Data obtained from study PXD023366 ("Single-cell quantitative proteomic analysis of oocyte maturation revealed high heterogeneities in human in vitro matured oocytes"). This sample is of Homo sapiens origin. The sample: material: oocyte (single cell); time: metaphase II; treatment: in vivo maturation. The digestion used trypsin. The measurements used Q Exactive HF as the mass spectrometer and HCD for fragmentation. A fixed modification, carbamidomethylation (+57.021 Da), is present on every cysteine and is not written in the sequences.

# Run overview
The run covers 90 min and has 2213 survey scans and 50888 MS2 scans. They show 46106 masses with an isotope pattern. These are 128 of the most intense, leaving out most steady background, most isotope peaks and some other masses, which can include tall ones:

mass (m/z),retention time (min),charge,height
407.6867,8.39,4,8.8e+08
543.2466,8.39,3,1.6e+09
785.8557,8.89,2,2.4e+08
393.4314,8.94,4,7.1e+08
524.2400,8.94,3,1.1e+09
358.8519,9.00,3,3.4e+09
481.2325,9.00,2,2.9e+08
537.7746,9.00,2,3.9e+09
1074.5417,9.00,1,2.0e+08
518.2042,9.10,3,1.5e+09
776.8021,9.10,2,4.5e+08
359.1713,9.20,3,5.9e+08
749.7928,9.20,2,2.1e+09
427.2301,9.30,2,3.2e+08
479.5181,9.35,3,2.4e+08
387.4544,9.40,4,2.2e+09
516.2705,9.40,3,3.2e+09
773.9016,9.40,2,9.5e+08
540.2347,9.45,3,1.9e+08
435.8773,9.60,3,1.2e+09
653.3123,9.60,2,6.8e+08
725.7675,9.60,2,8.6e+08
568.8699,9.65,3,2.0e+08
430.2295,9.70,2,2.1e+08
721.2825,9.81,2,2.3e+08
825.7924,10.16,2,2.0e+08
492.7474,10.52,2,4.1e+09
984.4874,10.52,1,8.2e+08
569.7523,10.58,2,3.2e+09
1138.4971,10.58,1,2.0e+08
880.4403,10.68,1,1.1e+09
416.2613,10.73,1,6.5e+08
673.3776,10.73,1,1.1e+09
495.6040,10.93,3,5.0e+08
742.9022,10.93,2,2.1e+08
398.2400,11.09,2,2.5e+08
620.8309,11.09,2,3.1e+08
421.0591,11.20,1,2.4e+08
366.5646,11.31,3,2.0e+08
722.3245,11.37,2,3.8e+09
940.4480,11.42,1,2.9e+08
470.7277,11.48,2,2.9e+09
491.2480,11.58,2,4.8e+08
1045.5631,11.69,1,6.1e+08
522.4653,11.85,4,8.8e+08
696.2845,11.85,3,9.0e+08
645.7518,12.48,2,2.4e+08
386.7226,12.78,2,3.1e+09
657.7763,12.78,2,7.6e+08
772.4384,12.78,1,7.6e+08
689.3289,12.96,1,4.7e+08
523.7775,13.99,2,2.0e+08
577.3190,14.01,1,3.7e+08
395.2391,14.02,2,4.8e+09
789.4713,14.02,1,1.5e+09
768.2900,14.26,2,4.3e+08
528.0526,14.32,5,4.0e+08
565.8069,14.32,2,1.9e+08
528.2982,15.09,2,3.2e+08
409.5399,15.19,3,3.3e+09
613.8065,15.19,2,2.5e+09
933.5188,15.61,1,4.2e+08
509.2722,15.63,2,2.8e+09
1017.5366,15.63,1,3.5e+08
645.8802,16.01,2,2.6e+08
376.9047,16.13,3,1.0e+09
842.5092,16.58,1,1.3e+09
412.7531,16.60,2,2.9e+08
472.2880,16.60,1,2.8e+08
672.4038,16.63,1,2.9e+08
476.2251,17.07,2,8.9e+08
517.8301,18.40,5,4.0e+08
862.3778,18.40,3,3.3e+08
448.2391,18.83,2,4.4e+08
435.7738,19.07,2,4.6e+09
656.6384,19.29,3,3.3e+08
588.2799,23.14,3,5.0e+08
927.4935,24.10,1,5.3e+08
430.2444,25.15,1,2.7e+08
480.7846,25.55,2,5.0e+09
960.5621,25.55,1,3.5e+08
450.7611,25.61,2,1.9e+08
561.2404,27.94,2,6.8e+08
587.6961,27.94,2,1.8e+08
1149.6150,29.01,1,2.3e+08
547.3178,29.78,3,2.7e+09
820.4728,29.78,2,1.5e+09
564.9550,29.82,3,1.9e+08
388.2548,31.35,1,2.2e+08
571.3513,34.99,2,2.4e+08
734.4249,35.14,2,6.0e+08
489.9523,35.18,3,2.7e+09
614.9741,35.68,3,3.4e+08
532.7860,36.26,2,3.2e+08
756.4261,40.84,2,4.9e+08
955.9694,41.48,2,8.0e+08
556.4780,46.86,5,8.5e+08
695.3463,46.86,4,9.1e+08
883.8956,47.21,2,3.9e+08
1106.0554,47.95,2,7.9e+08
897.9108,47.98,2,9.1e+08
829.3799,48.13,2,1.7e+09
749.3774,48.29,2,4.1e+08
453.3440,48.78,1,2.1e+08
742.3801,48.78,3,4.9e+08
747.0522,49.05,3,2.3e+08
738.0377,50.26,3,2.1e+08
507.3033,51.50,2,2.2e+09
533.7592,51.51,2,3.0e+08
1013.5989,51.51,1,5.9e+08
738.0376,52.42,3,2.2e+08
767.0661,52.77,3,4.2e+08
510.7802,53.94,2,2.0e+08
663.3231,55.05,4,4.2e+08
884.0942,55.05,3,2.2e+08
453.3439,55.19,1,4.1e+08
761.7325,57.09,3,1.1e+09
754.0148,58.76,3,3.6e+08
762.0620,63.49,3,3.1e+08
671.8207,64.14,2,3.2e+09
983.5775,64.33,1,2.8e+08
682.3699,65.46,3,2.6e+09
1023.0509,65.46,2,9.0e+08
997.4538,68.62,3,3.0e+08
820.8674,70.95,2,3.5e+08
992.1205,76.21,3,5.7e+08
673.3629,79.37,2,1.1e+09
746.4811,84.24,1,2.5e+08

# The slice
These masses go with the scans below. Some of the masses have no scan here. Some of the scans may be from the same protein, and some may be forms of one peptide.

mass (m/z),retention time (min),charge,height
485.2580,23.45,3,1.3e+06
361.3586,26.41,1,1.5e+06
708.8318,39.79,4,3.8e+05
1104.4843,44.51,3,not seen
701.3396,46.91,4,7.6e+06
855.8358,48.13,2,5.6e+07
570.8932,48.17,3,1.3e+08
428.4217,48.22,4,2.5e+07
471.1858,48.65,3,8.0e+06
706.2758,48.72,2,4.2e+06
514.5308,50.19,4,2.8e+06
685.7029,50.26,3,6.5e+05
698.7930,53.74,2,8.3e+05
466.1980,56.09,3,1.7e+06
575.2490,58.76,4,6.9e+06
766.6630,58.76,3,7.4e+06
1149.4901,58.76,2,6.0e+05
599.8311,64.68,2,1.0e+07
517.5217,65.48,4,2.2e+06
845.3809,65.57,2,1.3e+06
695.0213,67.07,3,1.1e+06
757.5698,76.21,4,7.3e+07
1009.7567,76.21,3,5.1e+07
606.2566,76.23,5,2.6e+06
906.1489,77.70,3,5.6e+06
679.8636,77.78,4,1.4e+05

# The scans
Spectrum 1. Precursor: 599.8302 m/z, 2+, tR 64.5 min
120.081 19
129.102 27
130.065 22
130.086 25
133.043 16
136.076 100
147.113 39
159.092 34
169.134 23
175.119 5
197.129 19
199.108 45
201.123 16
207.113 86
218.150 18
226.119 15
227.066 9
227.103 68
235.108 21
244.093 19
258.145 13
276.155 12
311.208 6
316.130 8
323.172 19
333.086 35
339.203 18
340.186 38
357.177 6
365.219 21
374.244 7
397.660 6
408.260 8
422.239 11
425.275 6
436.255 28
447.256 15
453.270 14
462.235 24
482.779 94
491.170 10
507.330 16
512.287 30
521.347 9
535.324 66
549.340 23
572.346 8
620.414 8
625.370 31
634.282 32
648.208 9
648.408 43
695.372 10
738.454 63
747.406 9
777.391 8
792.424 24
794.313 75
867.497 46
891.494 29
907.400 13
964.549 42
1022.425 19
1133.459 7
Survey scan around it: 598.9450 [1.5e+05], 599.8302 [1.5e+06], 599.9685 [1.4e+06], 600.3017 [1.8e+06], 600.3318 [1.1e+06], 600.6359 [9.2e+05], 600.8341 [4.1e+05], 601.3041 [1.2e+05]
Rank 1: YAPELLFFAK
Assignment confidence: almost certain
Marked peaks: imm F 120.08; y1-18 129.10; y1-17 130.09; imm Y 136.08; y1 147.11; y2-17 201.12; a2 207.11; y2 218.15; b2 235.11; PEL internal 340.19; y3 365.22; LLF internal 374.24; PELL internal 453.27; y8^2 482.78; y4 512.29; y5 625.37; y6 738.45; PELLFF internal 747.41; y7 867.50; y8 964.55

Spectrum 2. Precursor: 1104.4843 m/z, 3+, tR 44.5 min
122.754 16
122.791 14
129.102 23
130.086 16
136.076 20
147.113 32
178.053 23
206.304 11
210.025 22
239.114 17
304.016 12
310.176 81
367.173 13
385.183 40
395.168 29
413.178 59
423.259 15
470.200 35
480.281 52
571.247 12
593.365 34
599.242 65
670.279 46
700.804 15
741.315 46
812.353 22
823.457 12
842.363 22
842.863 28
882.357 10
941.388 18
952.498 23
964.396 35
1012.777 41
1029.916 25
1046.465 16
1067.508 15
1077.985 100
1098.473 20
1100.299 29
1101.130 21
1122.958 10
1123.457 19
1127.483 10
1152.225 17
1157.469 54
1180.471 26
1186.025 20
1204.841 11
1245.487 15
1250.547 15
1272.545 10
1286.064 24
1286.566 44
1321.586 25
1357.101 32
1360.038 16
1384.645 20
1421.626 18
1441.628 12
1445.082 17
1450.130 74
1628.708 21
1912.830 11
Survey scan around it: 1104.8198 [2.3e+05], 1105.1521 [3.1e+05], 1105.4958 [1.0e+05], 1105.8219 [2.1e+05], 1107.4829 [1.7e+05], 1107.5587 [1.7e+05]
Rank 1: SSTHGEAAAETDSRPADEDMWDETELGLYK
Assignment confidence: almost certain
Marked peaks: y1-18 129.10; y1-17 130.09; imm Y 136.08; y1 147.11; TH internal 239.11; y2 310.18; a4 385.18; b4-18 395.17; b4 413.18; y3 423.26; b5 470.20; y4 480.28; a6 571.25; y5 593.37; b6 599.24; b7 670.28; b14^2 700.80; b8 741.32; b9 812.35; y7 823.46; b17^2 842.36; b17^2 M+1 842.86; b10 941.39; y8 952.50; b19^2 964.40; y27^3 1012.78; b20^2 1029.92; y28^3 1046.47; y18^2 1077.99; prec-18^3 1098.47; b21^2 1122.96; b21^2 M+1 1123.46; b12 1157.47; b22^2 1180.47; y20^2 1186.03; y21^2 1250.55; y22^2 1286.06; y22^2 M+1 1286.57; y23^2 1321.59; y24^2 1357.10; b25^2 1360.04; y11 1384.65; y25^2 1421.63; y26-17^2 1441.63; b27^2 1445.08; y26^2 1450.13; y13 1628.71

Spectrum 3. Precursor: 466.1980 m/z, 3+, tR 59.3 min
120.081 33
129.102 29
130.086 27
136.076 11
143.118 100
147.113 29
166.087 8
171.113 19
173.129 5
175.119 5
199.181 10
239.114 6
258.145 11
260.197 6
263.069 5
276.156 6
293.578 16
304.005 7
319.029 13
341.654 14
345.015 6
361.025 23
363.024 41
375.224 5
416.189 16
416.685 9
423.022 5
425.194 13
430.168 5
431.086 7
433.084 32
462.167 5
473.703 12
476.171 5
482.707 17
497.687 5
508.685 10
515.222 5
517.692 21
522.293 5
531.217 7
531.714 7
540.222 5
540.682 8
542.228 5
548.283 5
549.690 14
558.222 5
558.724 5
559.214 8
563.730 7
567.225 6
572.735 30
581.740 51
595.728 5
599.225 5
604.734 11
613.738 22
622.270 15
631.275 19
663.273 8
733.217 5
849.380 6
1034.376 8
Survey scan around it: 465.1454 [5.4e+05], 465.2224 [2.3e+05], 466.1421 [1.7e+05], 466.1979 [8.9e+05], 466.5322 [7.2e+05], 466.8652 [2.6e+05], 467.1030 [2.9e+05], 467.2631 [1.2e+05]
Rank 1: no confident match

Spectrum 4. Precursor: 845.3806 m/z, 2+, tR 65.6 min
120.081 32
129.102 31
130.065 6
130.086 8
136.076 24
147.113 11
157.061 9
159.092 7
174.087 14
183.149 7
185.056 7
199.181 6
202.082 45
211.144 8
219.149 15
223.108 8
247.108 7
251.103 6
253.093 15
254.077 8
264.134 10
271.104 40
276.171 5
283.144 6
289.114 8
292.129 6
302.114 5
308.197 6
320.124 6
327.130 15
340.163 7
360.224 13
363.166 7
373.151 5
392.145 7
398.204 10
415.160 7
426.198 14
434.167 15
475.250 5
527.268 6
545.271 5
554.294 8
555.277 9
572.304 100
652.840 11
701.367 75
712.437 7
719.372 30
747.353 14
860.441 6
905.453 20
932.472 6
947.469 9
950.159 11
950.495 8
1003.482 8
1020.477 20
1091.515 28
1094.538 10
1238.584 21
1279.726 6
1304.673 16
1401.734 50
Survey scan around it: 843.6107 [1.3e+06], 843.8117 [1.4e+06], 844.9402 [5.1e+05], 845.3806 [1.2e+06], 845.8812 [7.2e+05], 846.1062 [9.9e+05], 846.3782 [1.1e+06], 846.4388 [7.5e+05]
Rank 1: NSSYFADWFPDNVK
Assignment confidence: almost certain
Marked peaks: imm F 120.08; y1-18 129.10; y1-17 130.09; imm Y 136.08; y1 147.11; imm W 159.09; a2 174.09; b2-17 185.06; b2 202.08; SY-28 internal 223.11; SY internal 251.10; b3-18 271.10; b3 289.11; DW internal 302.11; PDN internal 327.13; y3 360.22; ADW internal 373.15; PDNV internal 426.20; b4-18 434.17; y4 475.25; y5-18 554.29; y5-17 555.28; y5 572.30; y6-18 701.37; y6 719.37; y7 905.45; y8 1020.48; y9 1091.52; y10 1238.58

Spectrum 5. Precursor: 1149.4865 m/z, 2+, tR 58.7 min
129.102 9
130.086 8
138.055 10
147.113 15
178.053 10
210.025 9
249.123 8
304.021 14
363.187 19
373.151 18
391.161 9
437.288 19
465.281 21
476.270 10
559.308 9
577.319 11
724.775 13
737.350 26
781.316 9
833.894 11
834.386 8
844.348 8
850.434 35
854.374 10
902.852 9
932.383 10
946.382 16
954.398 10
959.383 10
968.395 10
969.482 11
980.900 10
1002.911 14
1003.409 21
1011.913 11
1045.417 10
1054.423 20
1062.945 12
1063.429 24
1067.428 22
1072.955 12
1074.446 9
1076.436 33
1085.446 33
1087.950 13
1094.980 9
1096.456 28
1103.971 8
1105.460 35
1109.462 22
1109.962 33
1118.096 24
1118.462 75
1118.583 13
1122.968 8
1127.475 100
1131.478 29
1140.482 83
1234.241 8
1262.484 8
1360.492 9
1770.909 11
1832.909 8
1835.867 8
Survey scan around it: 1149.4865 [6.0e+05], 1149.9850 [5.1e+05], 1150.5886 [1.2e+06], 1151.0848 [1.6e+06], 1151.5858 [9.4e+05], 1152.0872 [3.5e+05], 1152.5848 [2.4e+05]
Rank 1: EFNAETFTFHADICTLSEK with a calcium ion in place of two protons (+37.947 Da) (unlocalised)
Assignment confidence: highly likely
Marked peaks: y1-18 129.10; y1-17 130.09; y1 147.11; a2 249.12; y3 363.19; b3-18 373.15; b3 391.16; y4 476.27; y5-18 559.31; y5 577.32; b12^2 724.78; y6 737.35; b13^2 781.32; y7 850.43; y14^2 854.37; b15-18^2 902.85; b16^2 968.40; b17-18^2 1002.91; y8 1003.41; b17^2 1011.91; b18-18^2 1067.43; y9 1074.45; b18^2 1076.44; prec-18^2 1140.48

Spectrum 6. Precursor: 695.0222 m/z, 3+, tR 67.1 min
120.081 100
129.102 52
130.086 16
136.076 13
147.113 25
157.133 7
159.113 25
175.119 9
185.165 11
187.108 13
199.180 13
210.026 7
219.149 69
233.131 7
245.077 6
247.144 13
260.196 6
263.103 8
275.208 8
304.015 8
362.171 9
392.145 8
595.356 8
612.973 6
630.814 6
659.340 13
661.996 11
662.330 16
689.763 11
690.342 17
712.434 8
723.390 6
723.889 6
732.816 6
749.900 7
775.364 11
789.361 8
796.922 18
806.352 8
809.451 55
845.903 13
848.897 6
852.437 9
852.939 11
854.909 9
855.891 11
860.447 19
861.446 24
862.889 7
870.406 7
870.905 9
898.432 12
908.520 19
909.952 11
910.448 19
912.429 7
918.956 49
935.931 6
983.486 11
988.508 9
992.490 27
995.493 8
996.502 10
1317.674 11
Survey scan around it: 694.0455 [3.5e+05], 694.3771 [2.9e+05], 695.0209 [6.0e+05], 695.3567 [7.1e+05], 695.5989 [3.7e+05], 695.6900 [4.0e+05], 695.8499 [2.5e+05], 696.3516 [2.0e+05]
Rank 1: VFDEFKPLVEEPQNLIK with a potassium ion in place of a proton (+37.956 Da); the site is not settled
Assignment confidence: highly likely
Marked peaks: imm F 120.08; y1-18 129.10; y1-17 130.09; y1 147.11; a2 219.15; DE internal 245.08; b2 247.14; y2 260.20; FD internal 263.10; b3 362.17; FDE internal 392.15; y15^3 612.97; y11^2 659.34; y16^3 662.00; y16^3 M+1 662.33; y6 712.43; y12^2 723.39; y12^2 M+1 723.89; y13^2 796.92; y14-18^2 852.44; y14-17^2 852.94; b14^2 855.89; y14^2 861.45; y15-18^2 909.95; y15-17^2 910.45; b15^2 912.43; y15^2 918.96; y16-18^2 983.49; y16^2 992.49; y11 1317.67

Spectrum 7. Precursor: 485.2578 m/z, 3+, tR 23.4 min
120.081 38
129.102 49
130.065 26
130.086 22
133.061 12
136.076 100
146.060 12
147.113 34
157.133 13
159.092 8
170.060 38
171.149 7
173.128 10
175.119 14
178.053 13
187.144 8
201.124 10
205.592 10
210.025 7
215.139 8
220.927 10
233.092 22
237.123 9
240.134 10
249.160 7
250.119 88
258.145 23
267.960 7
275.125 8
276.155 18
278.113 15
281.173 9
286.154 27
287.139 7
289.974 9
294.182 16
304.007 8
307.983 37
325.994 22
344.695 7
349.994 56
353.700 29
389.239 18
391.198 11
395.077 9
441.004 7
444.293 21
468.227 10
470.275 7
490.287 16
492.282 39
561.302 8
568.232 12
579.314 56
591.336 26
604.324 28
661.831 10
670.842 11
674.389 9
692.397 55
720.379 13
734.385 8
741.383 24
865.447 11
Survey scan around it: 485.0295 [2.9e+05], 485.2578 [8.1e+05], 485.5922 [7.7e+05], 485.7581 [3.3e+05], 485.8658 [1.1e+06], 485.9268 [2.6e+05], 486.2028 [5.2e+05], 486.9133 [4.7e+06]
Rank 1: KIMGGSGTETTLEK with an M+2 precursor
Assignment confidence: highly likely
Marked peaks: y1-18 129.10; y1-17 130.09; y1 147.11; y2-18 258.15; y2 276.16; y3 389.24; y4 490.29; y5 591.34; y6 720.38

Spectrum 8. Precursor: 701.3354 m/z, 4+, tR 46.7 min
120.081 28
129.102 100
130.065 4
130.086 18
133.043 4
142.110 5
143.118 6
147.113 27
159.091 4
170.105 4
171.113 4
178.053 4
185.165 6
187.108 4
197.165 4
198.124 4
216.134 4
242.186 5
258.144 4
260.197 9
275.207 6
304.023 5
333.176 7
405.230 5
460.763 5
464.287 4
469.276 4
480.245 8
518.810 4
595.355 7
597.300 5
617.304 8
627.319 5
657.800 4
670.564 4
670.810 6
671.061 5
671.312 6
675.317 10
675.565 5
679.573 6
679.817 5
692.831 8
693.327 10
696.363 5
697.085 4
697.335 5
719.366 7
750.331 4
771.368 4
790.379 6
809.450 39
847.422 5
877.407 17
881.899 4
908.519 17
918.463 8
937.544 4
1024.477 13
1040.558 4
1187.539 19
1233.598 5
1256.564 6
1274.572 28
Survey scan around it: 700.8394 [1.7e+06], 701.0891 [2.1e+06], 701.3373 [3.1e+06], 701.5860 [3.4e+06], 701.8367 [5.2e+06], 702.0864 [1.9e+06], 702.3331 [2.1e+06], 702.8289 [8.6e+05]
Rank 1: LVRPEVDVMCTAFHDNEETFLKK, carrying an aluminium ion in place of three protons (+23.958 Da) at an undetermined site
Assignment confidence: about even
Marked peaks: imm F 120.08; y1-18 129.10; y1-17 130.09; imm C(cam) 133.04; y1 147.11; a2 185.17; y2 275.21; b7^2 405.23; b5 595.36; b7 809.45; b15-17^2 877.41; b8 908.52

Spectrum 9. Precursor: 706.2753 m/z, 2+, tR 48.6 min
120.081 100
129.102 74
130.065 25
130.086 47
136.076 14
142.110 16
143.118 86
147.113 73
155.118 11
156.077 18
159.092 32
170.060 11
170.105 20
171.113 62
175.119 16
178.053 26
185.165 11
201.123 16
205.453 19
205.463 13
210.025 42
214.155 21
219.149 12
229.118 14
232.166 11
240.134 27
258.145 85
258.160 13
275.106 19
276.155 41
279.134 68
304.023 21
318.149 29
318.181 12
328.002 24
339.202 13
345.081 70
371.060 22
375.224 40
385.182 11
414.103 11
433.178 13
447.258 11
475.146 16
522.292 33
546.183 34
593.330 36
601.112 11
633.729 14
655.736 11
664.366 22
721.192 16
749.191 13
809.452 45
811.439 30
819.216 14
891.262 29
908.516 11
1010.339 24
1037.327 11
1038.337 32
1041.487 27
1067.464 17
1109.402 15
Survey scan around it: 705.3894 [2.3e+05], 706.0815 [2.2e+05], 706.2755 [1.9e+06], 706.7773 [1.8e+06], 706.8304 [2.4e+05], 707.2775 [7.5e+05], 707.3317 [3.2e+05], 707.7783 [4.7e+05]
Rank 1: AVM(+15.99)DDFAAFVEK + an iron(III) ion in place of three protons (+52.911 Da) (site open)
Assignment confidence: highly likely
Marked peaks: imm F 120.08; y1-18 129.10; y1-17 130.09; a2 143.12; y1 147.11; b2 171.11; VE-28 internal 201.12; VE internal 229.12; y2-18 258.15; y2 276.16; b3 318.15; AFV internal 318.18; y3 375.22; b4 433.18; y4 522.29; y5 593.33; b5 601.11; y6 664.37; y7 811.44; b7 819.22; b9 1037.33

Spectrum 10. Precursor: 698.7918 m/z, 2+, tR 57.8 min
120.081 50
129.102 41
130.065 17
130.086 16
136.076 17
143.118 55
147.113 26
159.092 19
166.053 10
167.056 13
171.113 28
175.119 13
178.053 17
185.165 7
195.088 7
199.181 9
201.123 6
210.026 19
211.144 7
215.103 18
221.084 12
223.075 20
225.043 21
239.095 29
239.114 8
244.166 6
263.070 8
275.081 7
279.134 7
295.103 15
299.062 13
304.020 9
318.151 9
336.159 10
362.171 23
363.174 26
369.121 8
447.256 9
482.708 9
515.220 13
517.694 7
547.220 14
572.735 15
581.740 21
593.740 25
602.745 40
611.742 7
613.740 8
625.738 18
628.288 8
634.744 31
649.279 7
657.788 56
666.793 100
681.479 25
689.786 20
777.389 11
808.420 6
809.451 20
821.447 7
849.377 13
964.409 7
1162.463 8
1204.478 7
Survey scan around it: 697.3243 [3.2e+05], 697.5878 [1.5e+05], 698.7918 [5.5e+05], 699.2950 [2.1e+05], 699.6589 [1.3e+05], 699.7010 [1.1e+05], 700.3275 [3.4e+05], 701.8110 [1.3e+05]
Rank 1: AVM(+15.99)DDFAAFVEK and a calcium ion in place of two protons (+37.947 Da), position not fixed by the fragments
Assignment confidence: less likely
Marked peaks: imm F 120.08; y1-18 129.10; y1-17 130.09; a2 143.12; y1 147.11; b2 171.11; b3 318.15; y8^2 482.71; y10-64^2 581.74; y10^2 613.74; prec-64^2 666.79; prec-18^2 689.79; y8 964.41

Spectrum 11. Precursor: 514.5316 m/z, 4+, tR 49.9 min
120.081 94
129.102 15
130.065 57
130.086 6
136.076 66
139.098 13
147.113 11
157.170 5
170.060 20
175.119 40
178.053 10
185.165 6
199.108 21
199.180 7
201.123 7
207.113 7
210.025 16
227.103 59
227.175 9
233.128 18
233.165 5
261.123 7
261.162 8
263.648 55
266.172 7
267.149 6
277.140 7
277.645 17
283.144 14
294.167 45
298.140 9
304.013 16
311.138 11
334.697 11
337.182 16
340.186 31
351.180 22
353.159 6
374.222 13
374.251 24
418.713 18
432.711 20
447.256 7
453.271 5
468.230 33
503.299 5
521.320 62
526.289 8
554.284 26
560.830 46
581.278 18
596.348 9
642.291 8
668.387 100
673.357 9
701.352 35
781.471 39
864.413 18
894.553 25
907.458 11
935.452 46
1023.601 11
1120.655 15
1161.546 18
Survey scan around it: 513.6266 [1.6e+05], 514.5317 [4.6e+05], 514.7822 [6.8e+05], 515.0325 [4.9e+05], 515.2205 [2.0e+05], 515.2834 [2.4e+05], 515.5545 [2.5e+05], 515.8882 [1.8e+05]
Rank 1: RHPYFYAPELLFFAKR
Assignment confidence: almost certain
Marked peaks: imm F 120.08; imm Y 136.08; y1 175.12; PE-28 internal 199.11; LL-28 internal 199.18; PE internal 227.10; LL internal 227.18; PY-28 internal 233.13; PY internal 261.12; y4^2 261.16; a2 266.17; b2-17 277.14; b4^2 277.65; YF-28 internal 283.14; b2 294.17; APE internal 298.14; YF internal 311.14; y5^2 334.70; PEL internal 340.19; b5^2 351.18; y9^3 374.22; y3 374.25; b6^2 432.71; PELL internal 453.27; b7^2 468.23; y8-18^2 503.30; y4 521.32; a4 526.29; b4 554.28; y9^2 560.83; b9^2 581.28; y10^2 596.35; PYFYA internal 642.29; y5 668.39; a5 673.36; b5 701.35; y6 781.47; b6 864.41; y7 894.55; a7 907.46; b7 935.45; y8 1023.60; y9 1120.66; b9 1161.55

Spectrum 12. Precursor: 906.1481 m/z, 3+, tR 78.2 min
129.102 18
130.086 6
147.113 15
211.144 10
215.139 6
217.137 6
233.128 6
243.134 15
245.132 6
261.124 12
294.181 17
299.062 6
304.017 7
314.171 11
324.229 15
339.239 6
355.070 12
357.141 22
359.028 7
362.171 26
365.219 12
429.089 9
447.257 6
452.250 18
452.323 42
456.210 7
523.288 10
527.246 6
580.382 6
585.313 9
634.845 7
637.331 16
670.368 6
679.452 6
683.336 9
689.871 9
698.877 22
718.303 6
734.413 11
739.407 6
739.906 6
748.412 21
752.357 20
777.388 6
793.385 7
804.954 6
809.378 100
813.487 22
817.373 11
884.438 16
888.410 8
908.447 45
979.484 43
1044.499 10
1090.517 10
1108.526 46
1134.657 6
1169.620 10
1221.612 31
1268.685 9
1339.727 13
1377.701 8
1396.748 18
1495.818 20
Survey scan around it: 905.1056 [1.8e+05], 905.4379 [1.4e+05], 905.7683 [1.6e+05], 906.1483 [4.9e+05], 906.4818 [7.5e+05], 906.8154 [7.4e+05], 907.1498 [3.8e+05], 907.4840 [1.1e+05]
Rank 1: KPLLPYTPGSDVAGVIEAVGDNASAFK
Assignment confidence: almost certain
Marked peaks: y1-18 129.10; y1-17 130.09; y1 147.11; PL internal 211.14; IE-28 internal 215.14; PY-28 internal 233.13; IE internal 243.13; PY internal 261.12; y2 294.18; IEA internal 314.17; PLL internal 324.23; b3 339.24; PGSD internal 357.14; PYT internal 362.17; y3 365.22; b8-17^2 447.26; y4 452.25; b4 452.32; PGSDV internal 456.21; y5 523.29; PGSDVA internal 527.25; b11^2 585.31; b12^2 634.85; y6 637.33; b13^2 670.37; b14-18^2 689.87; b14^2 698.88; b15-18^2 739.41; b15-18^2 M+1 739.91; b15^2 748.41; y7 752.36; b16^2 804.95; y8 809.38; b7 813.49; y9 908.45; y10 979.48; y11-18 1090.52; y11 1108.53; b11 1169.62; y12 1221.61; b12 1268.69; b13 1339.73; y14 1377.70; b14 1396.75; b15 1495.82

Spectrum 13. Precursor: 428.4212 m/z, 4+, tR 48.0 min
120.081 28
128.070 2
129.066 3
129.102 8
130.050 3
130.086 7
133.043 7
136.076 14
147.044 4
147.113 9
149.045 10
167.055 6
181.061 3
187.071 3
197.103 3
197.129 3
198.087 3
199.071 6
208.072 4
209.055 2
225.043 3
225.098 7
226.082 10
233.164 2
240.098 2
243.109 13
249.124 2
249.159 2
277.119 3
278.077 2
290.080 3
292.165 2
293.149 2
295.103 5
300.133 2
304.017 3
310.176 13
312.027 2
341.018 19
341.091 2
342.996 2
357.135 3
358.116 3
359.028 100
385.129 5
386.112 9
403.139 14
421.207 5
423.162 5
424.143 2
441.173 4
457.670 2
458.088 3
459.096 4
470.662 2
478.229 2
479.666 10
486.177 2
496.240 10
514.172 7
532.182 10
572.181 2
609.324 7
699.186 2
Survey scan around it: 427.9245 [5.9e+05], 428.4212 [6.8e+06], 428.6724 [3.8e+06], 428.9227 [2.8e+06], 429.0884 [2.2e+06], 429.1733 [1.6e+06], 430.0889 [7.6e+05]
Rank 1: QNCELFEQLGEYK, carrying an iron(III) ion in place of three protons (+52.911 Da) at an undetermined site
Assignment confidence: highly likely
Marked peaks: imm F 120.08; y1-18 129.10; y1-17 130.09; imm C(cam) 133.04; imm Y 136.08; y1 147.11; b2-18 225.10; b2-17 226.08; b2 243.11; y2-18 292.17; y2-17 293.15; y2 310.18; b3-18 385.13; b3-17 386.11; b3 403.14; y3-18 421.21; y4-18 478.23; y4 496.24; y5 609.32

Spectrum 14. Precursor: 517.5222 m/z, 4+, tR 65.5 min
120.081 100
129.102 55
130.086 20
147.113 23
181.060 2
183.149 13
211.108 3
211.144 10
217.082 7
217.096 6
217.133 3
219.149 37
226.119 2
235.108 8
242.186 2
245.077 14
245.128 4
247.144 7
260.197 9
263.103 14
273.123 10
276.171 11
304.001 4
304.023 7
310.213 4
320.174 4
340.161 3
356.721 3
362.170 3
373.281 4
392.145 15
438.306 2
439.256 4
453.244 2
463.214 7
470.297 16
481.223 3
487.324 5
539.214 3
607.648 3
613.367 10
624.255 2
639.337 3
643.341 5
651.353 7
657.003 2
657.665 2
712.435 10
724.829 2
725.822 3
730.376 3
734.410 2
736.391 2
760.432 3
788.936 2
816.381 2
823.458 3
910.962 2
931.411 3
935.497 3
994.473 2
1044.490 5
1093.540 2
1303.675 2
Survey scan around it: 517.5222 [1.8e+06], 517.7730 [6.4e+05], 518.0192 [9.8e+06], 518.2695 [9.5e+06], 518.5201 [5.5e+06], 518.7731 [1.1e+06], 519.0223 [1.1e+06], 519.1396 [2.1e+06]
Compared with scan 6, this peptide measures about 15.99 Da lighter. The peaks in common include that scan's b2, b3, y1, y2 and y6. Shifted by that mass, divided by the ion's charge: scan 6's y11^2 to 651.35, y13^2 to 788.94, y15^3 to 607.65.
Rank 1: VFDEFKPLVEEPQNLIK with a sodium ion in place of a proton (+21.982 Da); the site is not settled
Assignment confidence: highly likely
Marked peaks: imm F 120.08; y1-18 129.10; y1-17 130.09; y1 147.11; PL-28 internal 183.15; PL internal 211.14; DE-28 internal 217.08; a2 219.15; PQ internal 226.12; FD-28 internal 235.11; y2-18 242.19; DE internal 245.08; b2 247.14; y2 260.20; FD internal 263.10; FK internal 276.17; PLV internal 310.21; PQN internal 340.16; y6^2 356.72; b3 362.17; y3 373.28; FDE internal 392.15; KPLV internal 438.31; PQNL internal 453.24; y4-17 470.30; y4 487.32; FDEF internal 539.21; y15^3 607.65; y11^2 651.35; y6 712.44; y13^2 788.94; y7-18 823.46

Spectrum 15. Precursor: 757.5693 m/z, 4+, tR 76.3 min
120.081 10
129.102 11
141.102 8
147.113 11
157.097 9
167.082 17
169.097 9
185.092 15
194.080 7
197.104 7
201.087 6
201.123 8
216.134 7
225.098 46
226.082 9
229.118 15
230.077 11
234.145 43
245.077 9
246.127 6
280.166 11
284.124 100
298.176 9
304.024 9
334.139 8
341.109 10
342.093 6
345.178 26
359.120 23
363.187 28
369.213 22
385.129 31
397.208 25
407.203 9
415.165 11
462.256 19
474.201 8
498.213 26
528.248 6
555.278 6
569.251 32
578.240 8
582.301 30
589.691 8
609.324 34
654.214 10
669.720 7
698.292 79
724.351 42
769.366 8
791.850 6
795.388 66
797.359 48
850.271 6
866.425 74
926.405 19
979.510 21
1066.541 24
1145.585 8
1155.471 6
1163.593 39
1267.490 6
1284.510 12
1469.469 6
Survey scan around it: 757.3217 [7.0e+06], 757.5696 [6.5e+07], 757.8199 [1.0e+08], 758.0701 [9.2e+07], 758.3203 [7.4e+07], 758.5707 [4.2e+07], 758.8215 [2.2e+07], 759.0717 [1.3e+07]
Rank 1: SHCIAEVENDEMPADLPSLAADFVESK plus an iron(III) ion in place of three protons (+52.911 Da), site not determined
Assignment confidence: highly likely
Marked peaks: imm F 120.08; y1-18 129.10; PA-28 internal 141.10; y1 147.11; PS-28 internal 157.10; PS-18 internal 167.08; PA internal 169.10; PS internal 185.09; a2 197.10; AE internal 201.09; SL internal 201.12; y2-18 216.13; b2 225.10; EV internal 229.12; ND internal 230.08; y2 234.15; LPS-18 internal 280.17; PAD internal 284.12; LPS internal 298.18; ADF internal 334.14; END-18 internal 341.11; y3-18 345.18; END internal 359.12; y3 363.19; PSLA internal 369.21; b3 385.13; PADL internal 397.21; MPAD internal 415.17; y4 462.26; CIAE internal 474.20; b4 498.21; PSLAAD internal 555.28; b5 569.25; b10^2 578.24; y11^2 582.30; y5 609.32; b6 698.29; y6 724.35; a7 769.37; y7 795.39; b7 797.36; y8 866.43; b8 926.41; y9 979.51; y10 1066.54; y11-18 1145.59; b10 1155.47; y11 1163.59

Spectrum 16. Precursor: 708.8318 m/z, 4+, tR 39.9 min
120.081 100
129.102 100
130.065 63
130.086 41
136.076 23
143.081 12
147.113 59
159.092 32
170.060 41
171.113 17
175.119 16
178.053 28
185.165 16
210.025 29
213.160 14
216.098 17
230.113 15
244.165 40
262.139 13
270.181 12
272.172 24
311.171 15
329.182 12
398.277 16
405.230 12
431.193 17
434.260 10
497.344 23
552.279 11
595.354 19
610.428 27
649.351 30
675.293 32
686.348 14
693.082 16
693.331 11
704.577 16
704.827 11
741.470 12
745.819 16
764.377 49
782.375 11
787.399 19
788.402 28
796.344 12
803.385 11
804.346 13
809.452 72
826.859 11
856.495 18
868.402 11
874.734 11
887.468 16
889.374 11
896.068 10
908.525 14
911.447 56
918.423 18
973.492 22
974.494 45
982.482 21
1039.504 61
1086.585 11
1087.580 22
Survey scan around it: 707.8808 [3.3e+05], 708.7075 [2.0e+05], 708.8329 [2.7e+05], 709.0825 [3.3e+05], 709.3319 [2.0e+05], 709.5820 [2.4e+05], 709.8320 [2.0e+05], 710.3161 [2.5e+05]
Rank 1: LVRPEVDVM(+15.99)CTAFHDNEETFLKK with a calcium ion in place of two protons (+37.947 Da); the site is not settled
Assignment confidence: about even
Marked peaks: imm F 120.08; y1-18 129.10; y1-17 130.09; y1 147.11; a2 185.17; b2 213.16; b7^2 405.23; b5 595.35; y16^3 675.29; prec-17^4 704.58; prec-17^4 M+1 704.83; y6 803.39; b7 809.45; y14^2 889.37; b22^3 896.07; b8 908.53

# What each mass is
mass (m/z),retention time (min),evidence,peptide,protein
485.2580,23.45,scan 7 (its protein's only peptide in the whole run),KIMGGSGTETTLEK with an M+2 precursor,LUZP1 (rests on one peptide)
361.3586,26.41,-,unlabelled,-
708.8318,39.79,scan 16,"LVRPEVDVM(+15.99)CTAFHDNEETFLKK, carrying a calcium ion in place of two protons (+37.947 Da) at an undetermined site (only a guess)","ALB, if the peptide is right"
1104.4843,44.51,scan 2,SSTHGEAAAETDSRPADEDMWDETELGLYK,UHRF1
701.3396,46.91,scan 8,"LVRPEVDVMCTAFHDNEETFLKK plus an aluminium ion in place of three protons (+23.958 Da), site not determined (only a guess)","ALB, if the peptide is right"
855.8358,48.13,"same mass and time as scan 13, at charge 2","QNCELFEQLGEYK and an iron(III) ion in place of three protons (+52.911 Da), position not fixed by the fragments",ALB
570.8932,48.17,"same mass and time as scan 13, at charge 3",QNCELFEQLGEYK + an iron(III) ion in place of three protons (+52.911 Da) (site open),ALB
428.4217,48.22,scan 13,QNCELFEQLGEYK with an iron(III) ion in place of three protons (+52.911 Da); the site is not settled,ALB
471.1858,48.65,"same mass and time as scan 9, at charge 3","AVM(+15.99)DDFAAFVEK plus an iron(III) ion in place of three protons (+52.911 Da), site not determined",ALB
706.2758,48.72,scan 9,"AVM(+15.99)DDFAAFVEK, carrying an iron(III) ion in place of three protons (+52.911 Da) at an undetermined site",ALB
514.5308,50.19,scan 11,RHPYFYAPELLFFAKR,ALB
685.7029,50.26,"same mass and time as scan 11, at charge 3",RHPYFYAPELLFFAKR,ALB
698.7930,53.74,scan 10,"AVM(+15.99)DDFAAFVEK plus a calcium ion in place of two protons (+37.947 Da), site not determined (only a guess)","ALB, if the peptide is right"
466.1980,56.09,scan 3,unlabelled,-
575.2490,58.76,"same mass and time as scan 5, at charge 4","EFNAETFTFHADICTLSEK, carrying a calcium ion in place of two protons (+37.947 Da) at an undetermined site",ALB
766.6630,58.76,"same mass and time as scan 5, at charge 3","EFNAETFTFHADICTLSEK and a calcium ion in place of two protons (+37.947 Da), position not fixed by the fragments",ALB
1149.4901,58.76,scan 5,EFNAETFTFHADICTLSEK with a calcium ion in place of two protons (+37.947 Da); the site is not settled,ALB
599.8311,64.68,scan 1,YAPELLFFAK,ALB
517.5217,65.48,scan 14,VFDEFKPLVEEPQNLIK + a sodium ion in place of a proton (+21.982 Da) (site open),ALB
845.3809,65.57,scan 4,NSSYFADWFPDNVK,TUBB8B
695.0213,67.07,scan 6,VFDEFKPLVEEPQNLIK with a potassium ion in place of a proton (+37.956 Da) (unlocalised),ALB
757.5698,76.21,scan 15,SHCIAEVENDEMPADLPSLAADFVESK with an iron(III) ion in place of three protons (+52.911 Da); the site is not settled,ALB
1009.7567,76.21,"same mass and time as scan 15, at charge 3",SHCIAEVENDEMPADLPSLAADFVESK with an iron(III) ion in place of three protons (+52.911 Da) (unlocalised),ALB
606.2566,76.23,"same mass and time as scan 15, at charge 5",SHCIAEVENDEMPADLPSLAADFVESK with an iron(III) ion in place of three protons (+52.911 Da); the site is not settled,ALB
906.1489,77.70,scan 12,KPLLPYTPGSDVAGVIEAVGDNASAFK,CRYZ
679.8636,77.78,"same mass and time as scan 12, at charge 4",KPLLPYTPGSDVAGVIEAVGDNASAFK,CRYZ

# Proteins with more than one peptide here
- Scans 1, 5, 6, 9, 11, 13, 14 and 15: 7 peptides of Albumin (ALB, P02768). These scans cover residues 169-184, 311-337, 397-426, 525-543 and 570-581 of its 609 residues. Scans 8, 10 and 16 may belong here too.